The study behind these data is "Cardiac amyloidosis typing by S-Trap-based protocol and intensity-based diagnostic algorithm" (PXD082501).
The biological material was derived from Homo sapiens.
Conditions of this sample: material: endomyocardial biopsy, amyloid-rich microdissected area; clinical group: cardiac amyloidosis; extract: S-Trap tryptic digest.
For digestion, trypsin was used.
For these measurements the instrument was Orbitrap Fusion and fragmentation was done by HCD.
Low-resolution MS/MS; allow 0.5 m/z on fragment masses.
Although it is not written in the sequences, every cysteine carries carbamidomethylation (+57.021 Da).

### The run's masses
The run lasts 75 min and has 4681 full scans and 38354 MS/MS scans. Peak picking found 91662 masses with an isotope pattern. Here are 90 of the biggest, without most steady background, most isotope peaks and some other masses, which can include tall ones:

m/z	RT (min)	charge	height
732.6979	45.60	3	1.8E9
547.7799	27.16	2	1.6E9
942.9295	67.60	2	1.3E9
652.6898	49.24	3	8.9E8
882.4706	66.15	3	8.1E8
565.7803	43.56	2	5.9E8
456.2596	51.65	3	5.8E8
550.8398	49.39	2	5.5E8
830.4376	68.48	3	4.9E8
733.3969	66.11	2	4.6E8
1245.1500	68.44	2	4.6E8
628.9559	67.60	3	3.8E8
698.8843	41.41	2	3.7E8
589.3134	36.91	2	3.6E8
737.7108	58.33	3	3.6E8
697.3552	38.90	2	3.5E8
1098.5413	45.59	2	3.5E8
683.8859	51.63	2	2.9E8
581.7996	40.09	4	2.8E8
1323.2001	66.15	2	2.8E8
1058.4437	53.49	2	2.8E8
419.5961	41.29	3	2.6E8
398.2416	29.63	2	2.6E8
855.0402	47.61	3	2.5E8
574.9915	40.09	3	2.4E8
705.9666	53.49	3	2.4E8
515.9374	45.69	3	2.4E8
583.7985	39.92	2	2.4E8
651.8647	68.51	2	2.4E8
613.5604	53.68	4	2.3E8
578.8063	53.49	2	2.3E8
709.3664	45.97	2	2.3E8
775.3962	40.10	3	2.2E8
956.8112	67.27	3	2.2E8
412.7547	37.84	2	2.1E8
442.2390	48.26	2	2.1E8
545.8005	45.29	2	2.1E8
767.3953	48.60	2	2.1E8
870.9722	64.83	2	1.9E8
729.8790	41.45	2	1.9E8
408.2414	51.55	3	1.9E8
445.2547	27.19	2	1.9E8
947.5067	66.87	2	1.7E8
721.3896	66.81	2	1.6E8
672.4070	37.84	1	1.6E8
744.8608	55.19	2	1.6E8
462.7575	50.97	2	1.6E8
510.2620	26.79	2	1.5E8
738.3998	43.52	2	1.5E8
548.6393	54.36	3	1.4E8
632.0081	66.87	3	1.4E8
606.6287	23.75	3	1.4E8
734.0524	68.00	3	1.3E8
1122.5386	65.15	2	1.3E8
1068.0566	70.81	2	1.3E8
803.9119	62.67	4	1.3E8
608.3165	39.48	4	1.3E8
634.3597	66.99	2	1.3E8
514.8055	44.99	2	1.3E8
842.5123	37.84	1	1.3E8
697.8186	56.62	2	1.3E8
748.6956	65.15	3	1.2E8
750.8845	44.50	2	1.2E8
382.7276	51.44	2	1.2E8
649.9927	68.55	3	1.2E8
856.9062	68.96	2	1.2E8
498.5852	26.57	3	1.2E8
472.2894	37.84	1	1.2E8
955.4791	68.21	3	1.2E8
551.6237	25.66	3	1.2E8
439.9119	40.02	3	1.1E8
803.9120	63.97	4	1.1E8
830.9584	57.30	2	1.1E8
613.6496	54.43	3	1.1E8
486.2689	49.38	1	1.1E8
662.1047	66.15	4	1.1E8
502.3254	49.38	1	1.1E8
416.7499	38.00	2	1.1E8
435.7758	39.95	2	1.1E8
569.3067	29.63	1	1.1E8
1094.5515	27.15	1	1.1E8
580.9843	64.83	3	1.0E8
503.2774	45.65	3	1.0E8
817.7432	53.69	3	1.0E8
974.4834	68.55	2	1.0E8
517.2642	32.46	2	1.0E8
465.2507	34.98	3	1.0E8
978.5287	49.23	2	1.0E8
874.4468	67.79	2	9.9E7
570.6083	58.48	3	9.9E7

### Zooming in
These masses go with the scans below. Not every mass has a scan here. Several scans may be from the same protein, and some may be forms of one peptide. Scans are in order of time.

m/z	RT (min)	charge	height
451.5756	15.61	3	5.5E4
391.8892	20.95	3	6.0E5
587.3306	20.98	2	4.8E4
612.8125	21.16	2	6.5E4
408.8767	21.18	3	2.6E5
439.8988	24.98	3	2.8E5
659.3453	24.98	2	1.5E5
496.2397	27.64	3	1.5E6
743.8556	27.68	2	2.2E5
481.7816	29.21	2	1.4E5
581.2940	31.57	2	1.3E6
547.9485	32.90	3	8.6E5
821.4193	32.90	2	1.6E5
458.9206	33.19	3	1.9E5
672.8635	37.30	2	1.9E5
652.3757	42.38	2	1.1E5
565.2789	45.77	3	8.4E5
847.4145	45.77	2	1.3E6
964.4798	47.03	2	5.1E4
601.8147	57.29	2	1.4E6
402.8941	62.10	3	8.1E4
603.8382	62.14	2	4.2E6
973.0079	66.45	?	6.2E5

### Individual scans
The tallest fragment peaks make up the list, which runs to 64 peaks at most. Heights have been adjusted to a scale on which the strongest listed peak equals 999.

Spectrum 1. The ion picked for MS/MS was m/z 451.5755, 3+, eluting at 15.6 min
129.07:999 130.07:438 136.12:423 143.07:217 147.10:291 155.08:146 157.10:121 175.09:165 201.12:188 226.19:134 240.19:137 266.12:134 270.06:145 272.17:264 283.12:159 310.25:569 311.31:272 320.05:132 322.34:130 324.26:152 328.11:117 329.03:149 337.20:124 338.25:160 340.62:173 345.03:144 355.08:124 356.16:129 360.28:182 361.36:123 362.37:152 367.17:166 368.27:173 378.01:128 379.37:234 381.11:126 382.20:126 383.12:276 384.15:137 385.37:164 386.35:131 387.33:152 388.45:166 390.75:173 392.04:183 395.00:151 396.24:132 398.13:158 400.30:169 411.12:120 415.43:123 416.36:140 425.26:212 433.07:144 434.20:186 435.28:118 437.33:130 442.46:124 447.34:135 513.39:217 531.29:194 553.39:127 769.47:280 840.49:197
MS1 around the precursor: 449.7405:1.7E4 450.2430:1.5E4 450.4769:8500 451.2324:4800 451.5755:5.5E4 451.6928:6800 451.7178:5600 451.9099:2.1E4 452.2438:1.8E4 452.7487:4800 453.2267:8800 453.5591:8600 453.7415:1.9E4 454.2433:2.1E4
Peak assignments:
147.10: y1
310.25: y2
425.26: y3
553.39: y4
769.47: y6
840.49: y7
400.30: b4
513.39: b5
129.07: y1-H2O
385.37: y6^2 or y10^3
136.12: immonium Y
Peptide call: KAAEIASEKDYK
How sure: 99%
From: Nebulette (NEBL, O76041)

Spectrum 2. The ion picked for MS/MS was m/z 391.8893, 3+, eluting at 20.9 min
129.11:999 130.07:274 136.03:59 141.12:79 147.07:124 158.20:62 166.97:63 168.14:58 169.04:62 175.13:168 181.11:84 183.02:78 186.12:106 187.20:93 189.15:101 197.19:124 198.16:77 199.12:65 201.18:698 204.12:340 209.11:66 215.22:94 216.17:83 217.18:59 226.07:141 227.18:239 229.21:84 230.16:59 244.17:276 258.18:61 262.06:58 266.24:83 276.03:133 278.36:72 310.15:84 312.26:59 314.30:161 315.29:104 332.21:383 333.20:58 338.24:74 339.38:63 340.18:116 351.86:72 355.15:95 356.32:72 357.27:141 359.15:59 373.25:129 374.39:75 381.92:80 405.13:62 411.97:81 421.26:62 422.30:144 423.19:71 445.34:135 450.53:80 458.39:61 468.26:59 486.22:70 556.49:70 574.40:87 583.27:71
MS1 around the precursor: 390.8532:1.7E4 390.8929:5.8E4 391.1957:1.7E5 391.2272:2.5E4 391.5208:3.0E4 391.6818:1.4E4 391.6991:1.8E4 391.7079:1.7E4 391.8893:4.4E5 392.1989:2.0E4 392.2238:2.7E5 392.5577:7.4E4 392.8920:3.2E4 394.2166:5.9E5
Peak assignments:
147.07: y1
204.12: y2
332.21: y3
445.34: y4
574.40: y5
244.17: b2
357.27: b3
486.22: b4
129.11: y1-H2O
186.12: y2-H2O
340.18: b3-NH3
468.26: b4-H2O
Peptide call: KDLENEIKGK
How sure: 99%
From: Nebulette (NEBL, O76041)

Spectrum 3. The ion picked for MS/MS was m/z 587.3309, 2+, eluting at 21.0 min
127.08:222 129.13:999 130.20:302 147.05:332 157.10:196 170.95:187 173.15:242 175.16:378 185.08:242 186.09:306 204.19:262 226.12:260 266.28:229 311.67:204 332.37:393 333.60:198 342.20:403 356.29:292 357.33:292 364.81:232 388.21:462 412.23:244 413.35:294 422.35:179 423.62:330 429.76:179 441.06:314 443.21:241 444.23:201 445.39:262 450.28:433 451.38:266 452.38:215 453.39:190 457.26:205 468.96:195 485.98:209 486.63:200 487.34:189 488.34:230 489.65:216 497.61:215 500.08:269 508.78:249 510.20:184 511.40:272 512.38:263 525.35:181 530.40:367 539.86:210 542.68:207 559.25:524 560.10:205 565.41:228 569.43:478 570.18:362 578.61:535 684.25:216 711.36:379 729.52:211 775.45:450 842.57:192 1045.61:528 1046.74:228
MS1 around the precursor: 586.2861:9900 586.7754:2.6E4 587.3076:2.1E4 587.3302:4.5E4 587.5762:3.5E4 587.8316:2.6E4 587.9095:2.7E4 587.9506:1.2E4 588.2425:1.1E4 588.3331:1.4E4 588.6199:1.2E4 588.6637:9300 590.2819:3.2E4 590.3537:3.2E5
The same neutral mass as scan 2, in a different charge state and at about the same time. Shared peaks include scan 2's y1, y2, y3 and y4.
Peak assignments:
147.05: y1
204.19: y2
332.37: y3
445.39: y4
1045.61: y9
729.52: b6
842.57: b7
129.13: y1-H2O
186.09: y2-H2O
226.12: b2-H2O
711.36: b6-H2O
578.61: parent-H2O^2
1046.74: y9 isotope
Peptide call: KDLENEIKGK
How sure: 99%
From: Nebulette (NEBL, O76041)

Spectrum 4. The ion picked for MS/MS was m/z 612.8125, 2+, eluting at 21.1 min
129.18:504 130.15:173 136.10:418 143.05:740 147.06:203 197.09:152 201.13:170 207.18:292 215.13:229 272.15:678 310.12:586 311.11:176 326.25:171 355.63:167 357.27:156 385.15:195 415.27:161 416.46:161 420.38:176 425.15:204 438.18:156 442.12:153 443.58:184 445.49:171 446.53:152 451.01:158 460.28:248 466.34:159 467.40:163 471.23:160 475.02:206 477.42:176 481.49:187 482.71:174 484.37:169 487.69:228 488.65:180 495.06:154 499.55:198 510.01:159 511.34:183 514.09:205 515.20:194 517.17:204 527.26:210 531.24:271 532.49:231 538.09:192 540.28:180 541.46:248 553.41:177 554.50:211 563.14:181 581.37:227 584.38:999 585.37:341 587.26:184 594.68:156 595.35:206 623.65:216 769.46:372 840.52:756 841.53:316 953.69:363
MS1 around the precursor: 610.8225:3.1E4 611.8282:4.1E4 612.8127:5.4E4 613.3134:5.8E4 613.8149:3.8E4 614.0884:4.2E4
Compared with scan 1, the neutral mass is about 128.09 Da lighter. The peaks in common include that scan's y1, y2, y3, y4, y6 and y7. Moved by the same mass: scan 1's b4 to 272.15 (b3 here).
Peak assignments:
147.06: y1
310.12: y2
425.15: y3
553.41: y4
769.46: y6
840.52: y7
953.69: y8
477.42: y8^2
143.05: b2
272.15: b3
129.18: y1-H2O
438.18: b5-H2O
357.27: a4
136.10: immonium Y
841.53: y7 isotope
Peptide call: AAEIASEKDYK
How sure: 99%
From: Nebulette (NEBL, O76041)

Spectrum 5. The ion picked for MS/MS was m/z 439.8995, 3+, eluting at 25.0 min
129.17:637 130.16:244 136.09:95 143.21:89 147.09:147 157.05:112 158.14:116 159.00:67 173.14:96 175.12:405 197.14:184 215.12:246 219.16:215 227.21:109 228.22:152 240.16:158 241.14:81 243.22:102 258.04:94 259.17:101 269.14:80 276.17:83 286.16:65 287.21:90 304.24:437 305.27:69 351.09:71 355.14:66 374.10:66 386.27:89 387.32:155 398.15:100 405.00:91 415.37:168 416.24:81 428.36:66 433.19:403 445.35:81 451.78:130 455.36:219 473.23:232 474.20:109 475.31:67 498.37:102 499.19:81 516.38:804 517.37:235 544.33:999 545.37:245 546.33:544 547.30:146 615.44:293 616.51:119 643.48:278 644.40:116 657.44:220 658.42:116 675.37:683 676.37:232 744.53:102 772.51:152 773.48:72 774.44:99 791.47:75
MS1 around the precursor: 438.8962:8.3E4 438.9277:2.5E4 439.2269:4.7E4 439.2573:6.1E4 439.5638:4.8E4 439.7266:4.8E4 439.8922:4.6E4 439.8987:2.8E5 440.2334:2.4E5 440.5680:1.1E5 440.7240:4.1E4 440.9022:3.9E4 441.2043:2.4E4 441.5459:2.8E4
Peak assignments:
175.12: y1
304.24: y2
433.19: y3
546.33: y4
675.37: y5
774.44: y6
143.21: b2^2
386.27: b3
473.23: b4
544.33: b5
643.48: b6
772.51: b7
158.14: y1-NH3
286.16: y2-H2O
287.21: y2-NH3
129.17: a1
545.37: b5 isotope
547.30: y4 isotope
644.40: b6 isotope
676.37: y5 isotope
773.48: b7 isotope
Peptide call: RQTSAVELEER
How sure: 99%
From: Myomesin-3 (MYOM3, Q5VTT5)

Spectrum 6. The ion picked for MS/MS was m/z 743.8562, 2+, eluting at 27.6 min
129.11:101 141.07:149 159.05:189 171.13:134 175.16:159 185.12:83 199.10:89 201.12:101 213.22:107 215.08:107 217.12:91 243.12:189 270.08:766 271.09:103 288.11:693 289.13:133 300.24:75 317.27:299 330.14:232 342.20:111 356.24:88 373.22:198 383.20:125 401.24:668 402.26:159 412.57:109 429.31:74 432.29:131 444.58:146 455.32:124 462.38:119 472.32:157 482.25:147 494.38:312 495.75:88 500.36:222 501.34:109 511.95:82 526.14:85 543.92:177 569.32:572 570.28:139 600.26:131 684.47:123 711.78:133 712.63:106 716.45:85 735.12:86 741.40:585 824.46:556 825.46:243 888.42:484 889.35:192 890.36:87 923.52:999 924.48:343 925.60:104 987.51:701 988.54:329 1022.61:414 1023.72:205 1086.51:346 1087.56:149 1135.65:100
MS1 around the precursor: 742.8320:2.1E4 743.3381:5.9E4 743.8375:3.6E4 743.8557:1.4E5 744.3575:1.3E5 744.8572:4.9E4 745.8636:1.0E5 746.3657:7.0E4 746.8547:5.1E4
Peak assignments:
175.16: y1
317.27: y3
432.29: y4
569.32: y5
684.47: y6
741.40: y7
888.42: y8
987.51: y9
494.38: y9^2
1086.51: y10
543.92: y10^2
159.05: b2
288.11: b3
401.24: b4
500.36: b5
300.24: y3-NH3
141.07: b2-H2O
270.08: b3-H2O
383.20: b4-H2O
482.25: b5-H2O
373.22: a4
472.32: a5
735.12: parent-H2O^2
402.26: b4 isotope
570.28: y5 isotope
889.35: y8 isotope
988.54: y9 isotope
1087.56: y10 isotope
Peptide call: ASELVVM(+15.99)GDHDAAR
How sure: 99%
From: Myomesin-3 (MYOM3, Q5VTT5)

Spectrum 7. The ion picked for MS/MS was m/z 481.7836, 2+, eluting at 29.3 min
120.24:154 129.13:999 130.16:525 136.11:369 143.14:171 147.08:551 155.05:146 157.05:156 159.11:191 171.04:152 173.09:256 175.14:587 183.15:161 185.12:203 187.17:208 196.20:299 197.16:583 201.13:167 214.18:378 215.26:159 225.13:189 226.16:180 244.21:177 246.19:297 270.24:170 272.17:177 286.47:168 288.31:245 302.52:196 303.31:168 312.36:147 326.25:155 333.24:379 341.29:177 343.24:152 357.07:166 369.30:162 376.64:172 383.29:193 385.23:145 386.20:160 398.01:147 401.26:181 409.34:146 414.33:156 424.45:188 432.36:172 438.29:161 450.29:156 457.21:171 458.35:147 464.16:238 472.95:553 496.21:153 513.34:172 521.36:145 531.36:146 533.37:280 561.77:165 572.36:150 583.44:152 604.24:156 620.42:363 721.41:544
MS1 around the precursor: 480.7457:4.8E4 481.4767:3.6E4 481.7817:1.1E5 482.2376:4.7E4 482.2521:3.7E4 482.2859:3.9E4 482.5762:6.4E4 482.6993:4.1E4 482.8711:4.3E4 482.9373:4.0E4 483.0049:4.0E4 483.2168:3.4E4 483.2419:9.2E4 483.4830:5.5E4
Peak assignments:
147.08: y1
246.19: y2
333.24: y3
432.36: y4
533.37: y5
620.42: y6
721.41: y7
343.24: b3
531.36: b5
129.13: y1-H2O
414.33: y4-H2O
225.13: b2-NH3
326.25: b3-NH3
214.18: a2
472.95: parent-H2O^2
Peptide call: QLTSTVSVK
How sure: 99%
From: Xin actin-binding repeat-containing protein 2 (XIRP2, A4UGR9)

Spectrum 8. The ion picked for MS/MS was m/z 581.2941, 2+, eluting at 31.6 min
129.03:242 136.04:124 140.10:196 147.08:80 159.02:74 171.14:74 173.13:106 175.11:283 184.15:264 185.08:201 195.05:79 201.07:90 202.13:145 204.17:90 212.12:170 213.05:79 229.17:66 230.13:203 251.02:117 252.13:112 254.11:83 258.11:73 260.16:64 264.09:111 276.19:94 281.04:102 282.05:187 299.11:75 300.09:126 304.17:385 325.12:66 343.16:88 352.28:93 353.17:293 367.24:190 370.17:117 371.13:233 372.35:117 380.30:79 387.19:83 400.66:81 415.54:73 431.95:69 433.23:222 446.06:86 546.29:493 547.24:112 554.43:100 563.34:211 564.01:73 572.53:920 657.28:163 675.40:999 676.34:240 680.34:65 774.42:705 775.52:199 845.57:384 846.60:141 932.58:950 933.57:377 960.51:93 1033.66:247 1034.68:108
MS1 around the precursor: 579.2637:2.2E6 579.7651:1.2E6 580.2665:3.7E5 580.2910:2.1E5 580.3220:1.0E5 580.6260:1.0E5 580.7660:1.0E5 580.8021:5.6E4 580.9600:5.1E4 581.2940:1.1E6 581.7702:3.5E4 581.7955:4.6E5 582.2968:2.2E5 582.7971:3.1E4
Compared with scan 5, this peptide measures about 156.10 Da lighter. The peaks in common include that scan's y1, y2, y3, y4, y5 and y6. Shifted by that mass: that scan's b3 to 230.13 (b2 here).
Peak assignments:
175.11: y1
304.17: y2
433.23: y3
546.29: y4
675.40: y5
774.42: y6
845.57: y7
932.58: y8
1033.66: y9
230.13: b2
212.12: b2-H2O
299.11: b3-H2O
300.09: b3-NH3
370.17: b4-H2O
371.13: b4-NH3
202.13: a2
572.53: parent-H2O^2
547.24: y4 isotope
676.34: y5 isotope
775.52: y6 isotope
846.60: y7 isotope
933.57: y8 isotope
1034.68: y9 isotope
Peptide call: QTSAVELEER
How sure: 99%
From: Myomesin-3 (MYOM3, Q5VTT5)

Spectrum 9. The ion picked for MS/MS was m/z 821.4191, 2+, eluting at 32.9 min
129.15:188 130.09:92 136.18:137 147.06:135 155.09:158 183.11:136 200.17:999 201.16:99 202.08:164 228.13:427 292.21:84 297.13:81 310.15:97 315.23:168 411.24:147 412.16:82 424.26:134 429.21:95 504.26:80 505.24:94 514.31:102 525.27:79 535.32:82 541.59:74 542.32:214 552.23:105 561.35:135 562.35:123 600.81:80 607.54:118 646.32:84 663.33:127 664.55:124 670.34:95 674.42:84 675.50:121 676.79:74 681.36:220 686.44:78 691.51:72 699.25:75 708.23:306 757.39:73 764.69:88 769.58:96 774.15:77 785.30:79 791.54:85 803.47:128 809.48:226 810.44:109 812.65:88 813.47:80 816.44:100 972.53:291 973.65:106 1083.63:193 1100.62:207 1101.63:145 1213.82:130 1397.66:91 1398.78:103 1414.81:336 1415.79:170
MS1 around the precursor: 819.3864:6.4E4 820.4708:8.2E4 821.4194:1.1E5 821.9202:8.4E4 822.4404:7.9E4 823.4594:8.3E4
Peak assignments:
147.06: y1
310.15: y2
424.26: y3
552.23: y4
681.36: y5
809.48: y6
972.53: y7
1100.62: y8
607.54: y9^2
1414.81: y11
708.23: y11^2
764.69: y12^2
228.13: b2
315.23: b3
429.21: b4
542.32: b5
670.34: b6
129.15: y1-H2O
292.21: y2-H2O
535.32: y4-NH3
663.33: y5-H2O
1397.66: y11-NH3
297.13: b3-H2O
411.24: b4-H2O
525.27: b5-NH3
816.44: b7-NH3
600.81: b10-H2O^2
200.17: a2
514.31: a5
812.65: parent-H2O^2
136.18: immonium Y
810.44: y6 isotope
973.65: y7 isotope
1101.63: y8 isotope
1415.79: y11 isotope
Peptide call: NISNLQYKEQNYK
How sure: 99%
From: Nebulette (NEBL, O76041)

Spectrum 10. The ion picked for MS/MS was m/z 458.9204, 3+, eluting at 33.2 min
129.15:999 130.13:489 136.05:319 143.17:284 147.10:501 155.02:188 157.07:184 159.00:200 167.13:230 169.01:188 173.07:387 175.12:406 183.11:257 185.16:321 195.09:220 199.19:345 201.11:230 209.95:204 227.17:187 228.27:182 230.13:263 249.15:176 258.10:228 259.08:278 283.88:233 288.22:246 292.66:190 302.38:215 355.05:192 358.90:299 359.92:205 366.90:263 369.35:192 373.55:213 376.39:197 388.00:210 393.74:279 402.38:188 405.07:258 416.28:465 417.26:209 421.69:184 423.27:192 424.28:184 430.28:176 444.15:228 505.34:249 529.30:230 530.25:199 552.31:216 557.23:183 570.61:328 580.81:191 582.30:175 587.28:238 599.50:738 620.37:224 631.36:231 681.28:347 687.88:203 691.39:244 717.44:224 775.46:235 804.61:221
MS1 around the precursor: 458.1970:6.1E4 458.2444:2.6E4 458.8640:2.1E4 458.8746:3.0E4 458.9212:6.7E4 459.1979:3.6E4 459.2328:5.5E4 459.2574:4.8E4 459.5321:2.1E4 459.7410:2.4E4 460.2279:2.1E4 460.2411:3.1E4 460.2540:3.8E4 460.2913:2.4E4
Peak assignments:
175.12: y1
288.22: y2
557.23: y5
421.69: y8^2
416.28: y11^3
258.10: b2
717.44: b6
157.07: y1-H2O
Peptide call: EKDCALTVVALR
How sure: 98%
From: Deubiquitinase OTUD6B (OTUD6B, Q8N6M0)

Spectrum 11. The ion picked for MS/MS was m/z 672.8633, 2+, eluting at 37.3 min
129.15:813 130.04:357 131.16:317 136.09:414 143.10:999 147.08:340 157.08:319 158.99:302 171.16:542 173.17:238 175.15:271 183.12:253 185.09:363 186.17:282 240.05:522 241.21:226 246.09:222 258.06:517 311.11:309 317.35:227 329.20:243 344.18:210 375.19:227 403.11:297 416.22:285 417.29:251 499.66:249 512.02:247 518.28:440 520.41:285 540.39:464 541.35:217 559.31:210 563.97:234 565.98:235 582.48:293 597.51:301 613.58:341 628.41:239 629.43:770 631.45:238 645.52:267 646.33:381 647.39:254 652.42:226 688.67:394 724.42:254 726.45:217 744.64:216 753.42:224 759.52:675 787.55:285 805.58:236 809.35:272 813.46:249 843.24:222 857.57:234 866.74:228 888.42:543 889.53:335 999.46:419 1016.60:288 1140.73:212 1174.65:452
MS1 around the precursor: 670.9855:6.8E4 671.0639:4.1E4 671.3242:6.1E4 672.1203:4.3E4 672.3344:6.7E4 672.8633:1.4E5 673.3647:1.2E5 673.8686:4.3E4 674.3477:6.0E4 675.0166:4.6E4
Peak assignments:
147.08: y1
246.09: y2
518.28: y5
646.33: y6
759.52: y7
888.42: y8
1016.60: y9
1174.65: y11
171.16: b2
258.06: b3
329.20: b4
129.15: y1-H2O
628.41: y6-H2O
240.05: b3-H2O
311.11: b4-H2O
809.35: b8-H2O
143.10: a2
889.53: y8 isotope
Peptide call: GISAQEIQTGNVK
How sure: 99%
From: Xin actin-binding repeat-containing protein 2 (XIRP2, A4UGR9)

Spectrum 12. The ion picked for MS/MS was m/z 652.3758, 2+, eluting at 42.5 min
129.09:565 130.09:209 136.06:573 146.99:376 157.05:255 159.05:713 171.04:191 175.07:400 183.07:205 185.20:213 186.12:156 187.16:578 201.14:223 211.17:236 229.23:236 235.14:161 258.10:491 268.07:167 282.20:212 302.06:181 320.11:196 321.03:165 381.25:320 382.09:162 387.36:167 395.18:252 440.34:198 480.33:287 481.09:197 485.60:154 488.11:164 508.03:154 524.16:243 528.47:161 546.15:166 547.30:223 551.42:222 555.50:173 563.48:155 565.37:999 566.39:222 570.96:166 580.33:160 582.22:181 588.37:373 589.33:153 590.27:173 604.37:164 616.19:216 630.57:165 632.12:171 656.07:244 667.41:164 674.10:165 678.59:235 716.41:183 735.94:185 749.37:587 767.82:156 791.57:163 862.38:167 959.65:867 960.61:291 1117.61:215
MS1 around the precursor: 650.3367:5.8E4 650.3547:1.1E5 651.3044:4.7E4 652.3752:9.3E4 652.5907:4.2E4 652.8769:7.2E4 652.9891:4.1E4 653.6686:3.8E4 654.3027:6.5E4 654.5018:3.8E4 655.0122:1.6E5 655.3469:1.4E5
Peak assignments:
146.99: y1
381.25: y3
565.37: y5
678.59: y6
749.37: y7
862.38: y8
959.65: y9
480.33: y9^2
1117.61: y11
187.16: b2
258.10: b3
555.50: b6
129.09: y1-H2O
547.30: y5-H2O
159.05: a2
566.39: y5 isotope
960.61: y9 isotope
Peptide call: SVASPLALPSPHK
How sure: 99%
From: Sorbin and SH3 domain-containing protein 1 (SORBS1, Q9BX66)

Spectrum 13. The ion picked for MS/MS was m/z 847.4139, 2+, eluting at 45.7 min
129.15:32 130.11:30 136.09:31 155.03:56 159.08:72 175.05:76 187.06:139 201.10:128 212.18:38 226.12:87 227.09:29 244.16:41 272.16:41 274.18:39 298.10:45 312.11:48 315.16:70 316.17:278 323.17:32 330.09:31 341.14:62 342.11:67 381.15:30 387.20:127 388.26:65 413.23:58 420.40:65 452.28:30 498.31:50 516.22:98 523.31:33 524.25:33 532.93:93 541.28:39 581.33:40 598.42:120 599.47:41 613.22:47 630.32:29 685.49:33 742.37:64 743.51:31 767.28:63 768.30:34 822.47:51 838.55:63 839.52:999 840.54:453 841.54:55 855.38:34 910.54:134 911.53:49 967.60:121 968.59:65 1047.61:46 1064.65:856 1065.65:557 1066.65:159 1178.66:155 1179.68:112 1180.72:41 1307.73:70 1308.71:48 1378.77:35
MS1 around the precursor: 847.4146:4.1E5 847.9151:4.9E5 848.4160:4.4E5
Peak assignments:
175.05: y1
274.18: y2
388.26: y3
598.42: y5
685.49: y6
742.37: y7
839.52: y8
420.40: y8^2
910.54: y9
967.60: y10
1064.65: y11
532.93: y11^2
1178.66: y12
1307.73: y13
1378.77: y14
187.06: b2
316.17: b3
387.20: b4
516.22: b5
630.32: b6
855.38: b9
822.47: y8-NH3
1047.61: y11-NH3
298.10: b3-H2O
498.31: b5-H2O
613.22: b6-NH3
767.28: b8-NH3
159.08: a2
599.47: y5 isotope
743.51: y7 isotope
768.30: b8-NH3 isotope
840.54: y8 isotope
911.53: y9 isotope
968.59: y10 isotope
1065.65: y11 isotope
1179.68: y12 isotope
1308.71: y13 isotope
Peptide call: DAEAENPGAPGSPLNVR
How sure: 99%
From: Myomesin-3 (MYOM3, Q5VTT5)

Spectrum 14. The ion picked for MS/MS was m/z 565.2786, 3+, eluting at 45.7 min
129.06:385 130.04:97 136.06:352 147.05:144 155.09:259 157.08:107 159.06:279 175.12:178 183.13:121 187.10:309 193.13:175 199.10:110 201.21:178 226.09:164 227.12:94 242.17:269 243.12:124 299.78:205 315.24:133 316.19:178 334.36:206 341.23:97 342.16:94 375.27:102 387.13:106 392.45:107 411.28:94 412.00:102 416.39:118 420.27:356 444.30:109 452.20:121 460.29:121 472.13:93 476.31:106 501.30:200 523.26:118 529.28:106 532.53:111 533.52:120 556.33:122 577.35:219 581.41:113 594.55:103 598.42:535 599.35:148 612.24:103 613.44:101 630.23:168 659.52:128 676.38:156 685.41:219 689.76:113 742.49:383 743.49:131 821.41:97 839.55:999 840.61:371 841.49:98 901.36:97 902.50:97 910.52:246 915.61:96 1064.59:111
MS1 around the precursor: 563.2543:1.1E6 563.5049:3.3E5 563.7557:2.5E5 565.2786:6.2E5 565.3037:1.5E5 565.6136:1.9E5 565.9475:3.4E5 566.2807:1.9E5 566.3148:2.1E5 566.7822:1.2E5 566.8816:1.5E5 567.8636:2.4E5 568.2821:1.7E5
Same neutral mass as scan 13, in a different charge state and at about the same time. Recurring here: that scan's y1, y5, y6, y7, y8, y8^2, y9 and y11.
Peak assignments:
175.12: y1
501.30: y4
598.42: y5
299.78: y5^2
685.41: y6
742.49: y7
839.55: y8
420.27: y8^2
910.52: y9
1064.59: y11
187.10: b2
316.19: b3
387.13: b4
630.23: b6
157.08: y1-H2O
612.24: b6-H2O
159.06: a2
599.35: y5 isotope
743.49: y7 isotope
840.61: y8 isotope
Peptide call: DAEAENPGAPGSPLNVR
How sure: 99%
From: Myomesin-3 (MYOM3, Q5VTT5)

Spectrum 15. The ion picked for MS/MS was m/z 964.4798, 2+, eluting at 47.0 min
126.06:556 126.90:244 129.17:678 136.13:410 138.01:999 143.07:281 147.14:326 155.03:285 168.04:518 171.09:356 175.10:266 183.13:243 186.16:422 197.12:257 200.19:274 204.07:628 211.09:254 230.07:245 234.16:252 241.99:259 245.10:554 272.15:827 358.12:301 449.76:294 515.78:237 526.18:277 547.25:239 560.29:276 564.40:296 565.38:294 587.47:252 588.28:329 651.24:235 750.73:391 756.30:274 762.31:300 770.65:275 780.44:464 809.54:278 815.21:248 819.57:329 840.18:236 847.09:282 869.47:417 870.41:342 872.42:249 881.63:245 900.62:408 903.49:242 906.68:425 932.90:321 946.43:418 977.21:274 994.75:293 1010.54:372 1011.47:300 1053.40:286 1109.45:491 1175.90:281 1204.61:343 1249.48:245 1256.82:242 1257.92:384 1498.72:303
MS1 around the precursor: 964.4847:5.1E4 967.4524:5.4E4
Peak assignments:
147.14: y1
234.16: y2
780.44: y7
881.63: y8
1010.54: y9
1109.45: y10
1256.82: y11
1498.72: y13
872.42: y15^2
186.16: b2
819.57: b7
129.17: y1-H2O
526.18: b5-NH3
136.13: immonium Y
1011.47: y9 isotope
Peptide call: GKPM(+15.99)LEFVETPSYQASK
How sure: 99%
From: Nebulette (NEBL, O76041)

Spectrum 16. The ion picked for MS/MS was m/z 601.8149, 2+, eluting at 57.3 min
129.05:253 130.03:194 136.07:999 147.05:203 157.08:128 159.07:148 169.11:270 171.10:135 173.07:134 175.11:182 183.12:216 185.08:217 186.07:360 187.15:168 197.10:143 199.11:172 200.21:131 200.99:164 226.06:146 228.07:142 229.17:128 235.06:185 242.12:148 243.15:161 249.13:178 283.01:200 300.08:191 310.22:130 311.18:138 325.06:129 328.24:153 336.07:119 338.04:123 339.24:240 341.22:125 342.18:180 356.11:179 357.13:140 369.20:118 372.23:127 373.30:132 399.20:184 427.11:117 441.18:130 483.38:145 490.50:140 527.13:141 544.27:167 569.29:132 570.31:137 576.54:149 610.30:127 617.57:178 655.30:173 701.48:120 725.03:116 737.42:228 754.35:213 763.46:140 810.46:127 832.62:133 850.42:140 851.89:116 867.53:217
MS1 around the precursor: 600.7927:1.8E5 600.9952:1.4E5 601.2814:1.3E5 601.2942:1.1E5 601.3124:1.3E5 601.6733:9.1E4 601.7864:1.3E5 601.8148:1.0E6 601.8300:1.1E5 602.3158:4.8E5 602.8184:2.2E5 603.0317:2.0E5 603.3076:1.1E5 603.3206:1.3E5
Peak assignments: -
Peptide call: unidentified

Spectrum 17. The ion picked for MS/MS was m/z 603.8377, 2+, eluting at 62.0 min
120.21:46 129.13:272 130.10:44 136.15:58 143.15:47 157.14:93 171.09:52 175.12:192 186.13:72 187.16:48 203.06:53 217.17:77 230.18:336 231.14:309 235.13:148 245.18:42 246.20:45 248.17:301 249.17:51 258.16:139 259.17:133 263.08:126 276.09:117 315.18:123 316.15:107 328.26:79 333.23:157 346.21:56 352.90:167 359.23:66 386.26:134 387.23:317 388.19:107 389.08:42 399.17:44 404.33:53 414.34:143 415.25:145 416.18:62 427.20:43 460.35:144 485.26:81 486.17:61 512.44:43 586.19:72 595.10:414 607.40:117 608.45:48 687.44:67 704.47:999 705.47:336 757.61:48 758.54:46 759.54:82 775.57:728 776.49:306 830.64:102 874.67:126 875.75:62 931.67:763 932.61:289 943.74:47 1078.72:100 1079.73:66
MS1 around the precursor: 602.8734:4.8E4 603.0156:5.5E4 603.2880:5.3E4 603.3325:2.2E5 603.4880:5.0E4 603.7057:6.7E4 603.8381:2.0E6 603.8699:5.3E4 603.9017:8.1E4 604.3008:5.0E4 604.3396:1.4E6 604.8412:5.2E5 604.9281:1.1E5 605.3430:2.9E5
Peak assignments:
175.12: y1
246.20: y2
359.23: y3
460.35: y4
607.40: y5
704.47: y6
352.90: y6^2
775.57: y7
874.67: y8
931.67: y9
1078.72: y10
276.09: b2
333.23: b3
157.14: y1-H2O
687.44: y6-NH3
757.61: y7-H2O
258.16: b2-H2O
315.18: b3-H2O
414.34: b4-H2O
415.25: b4-NH3
485.26: b5-H2O
830.64: b8-H2O
943.74: b9-H2O
248.17: a2
404.33: a4
595.10: parent-H2O^2
120.21: immonium F
608.45: y5 isotope
705.47: y6 isotope
776.49: y7 isotope
875.75: y8 isotope
932.61: y9 isotope
1079.73: y10 isotope
Peptide call: QFGVAPFTIAR
How sure: 99%
From: Collagen alpha-3(VI) chain (COL6A3, P12111)

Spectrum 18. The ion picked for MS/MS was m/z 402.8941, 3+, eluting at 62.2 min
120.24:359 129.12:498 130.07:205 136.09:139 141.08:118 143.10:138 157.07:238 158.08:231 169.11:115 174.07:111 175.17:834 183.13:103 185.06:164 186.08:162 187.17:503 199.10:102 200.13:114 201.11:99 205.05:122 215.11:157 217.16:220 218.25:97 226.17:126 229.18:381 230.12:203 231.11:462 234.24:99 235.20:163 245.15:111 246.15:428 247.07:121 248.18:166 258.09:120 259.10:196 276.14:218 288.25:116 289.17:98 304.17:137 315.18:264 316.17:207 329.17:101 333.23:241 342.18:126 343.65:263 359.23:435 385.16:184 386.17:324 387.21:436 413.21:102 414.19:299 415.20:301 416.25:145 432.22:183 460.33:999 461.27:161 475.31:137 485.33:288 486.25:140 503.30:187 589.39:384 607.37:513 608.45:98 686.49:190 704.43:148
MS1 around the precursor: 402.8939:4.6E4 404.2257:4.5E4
Same neutral mass as scan 17, at another charge and at about the same time. The peaks in common include that scan's b2, b3, y1, y2, y3, y4, y5 and y6.
Peak assignments:
175.17: y1
246.15: y2
359.23: y3
460.33: y4
607.37: y5
304.17: y5^2
704.43: y6
276.14: b2
333.23: b3
432.22: b4
503.30: b5
229.18: y2-NH3
342.18: y3-NH3
258.09: b2-H2O
259.10: b2-NH3
315.18: b3-H2O
414.19: b4-H2O
415.20: b4-NH3
248.18: a2
120.24: immonium F
461.27: y4 isotope
608.45: y5 isotope
Peptide call: QFGVAPFTIAR
How sure: 99%
From: Collagen alpha-3(VI) chain (COL6A3, P12111)

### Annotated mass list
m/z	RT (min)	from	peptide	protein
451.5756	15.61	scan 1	KAAEIASEKDYK	NEBL
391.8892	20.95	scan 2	KDLENEIKGK	NEBL
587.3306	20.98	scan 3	KDLENEIKGK	NEBL
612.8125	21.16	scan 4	AAEIASEKDYK	NEBL
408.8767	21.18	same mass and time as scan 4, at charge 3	AAEIASEKDYK	NEBL
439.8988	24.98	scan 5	RQTSAVELEER	MYOM3
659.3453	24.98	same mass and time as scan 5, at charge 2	RQTSAVELEER	MYOM3
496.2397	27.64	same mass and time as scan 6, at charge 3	ASELVVM(+15.99)GDHDAAR	MYOM3
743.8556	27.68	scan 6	ASELVVM(+15.99)GDHDAAR	MYOM3
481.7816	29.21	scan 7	QLTSTVSVK	XIRP2
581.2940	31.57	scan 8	QTSAVELEER	MYOM3
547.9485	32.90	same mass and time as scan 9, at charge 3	NISNLQYKEQNYK	NEBL
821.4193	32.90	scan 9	NISNLQYKEQNYK	NEBL
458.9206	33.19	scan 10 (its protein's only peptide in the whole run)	EKDCALTVVALR	OTUD6B (rests on one peptide)
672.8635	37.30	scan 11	GISAQEIQTGNVK	XIRP2
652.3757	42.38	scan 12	SVASPLALPSPHK	SORBS1
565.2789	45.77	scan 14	DAEAENPGAPGSPLNVR	MYOM3
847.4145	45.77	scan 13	DAEAENPGAPGSPLNVR	MYOM3
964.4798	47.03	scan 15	GKPM(+15.99)LEFVETPSYQASK	NEBL
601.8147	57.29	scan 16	unassigned	-
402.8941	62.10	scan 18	QFGVAPFTIAR	COL6A3
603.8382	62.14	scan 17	QFGVAPFTIAR	COL6A3
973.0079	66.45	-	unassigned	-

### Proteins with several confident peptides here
- Scans 1, 2, 3, 4, 9 and 15: 5 peptides of Nebulette (NEBL, O76041). These scans cover residues 348-364, 414-423, 476-487 and 651-663 of its 1014 residues.
- Scans 5, 6, 8, 13 and 14: 4 peptides of Myomesin-3 (MYOM3, Q5VTT5). These scans cover residues 87-97, 364-380 and 461-474 of its 1437 residues.
- Scans 7 and 11: 2 peptides of Xin actin-binding repeat-containing protein 2 (XIRP2, A4UGR9). These scans cover residues 866-878 and 1907-1915 of its 3374 residues.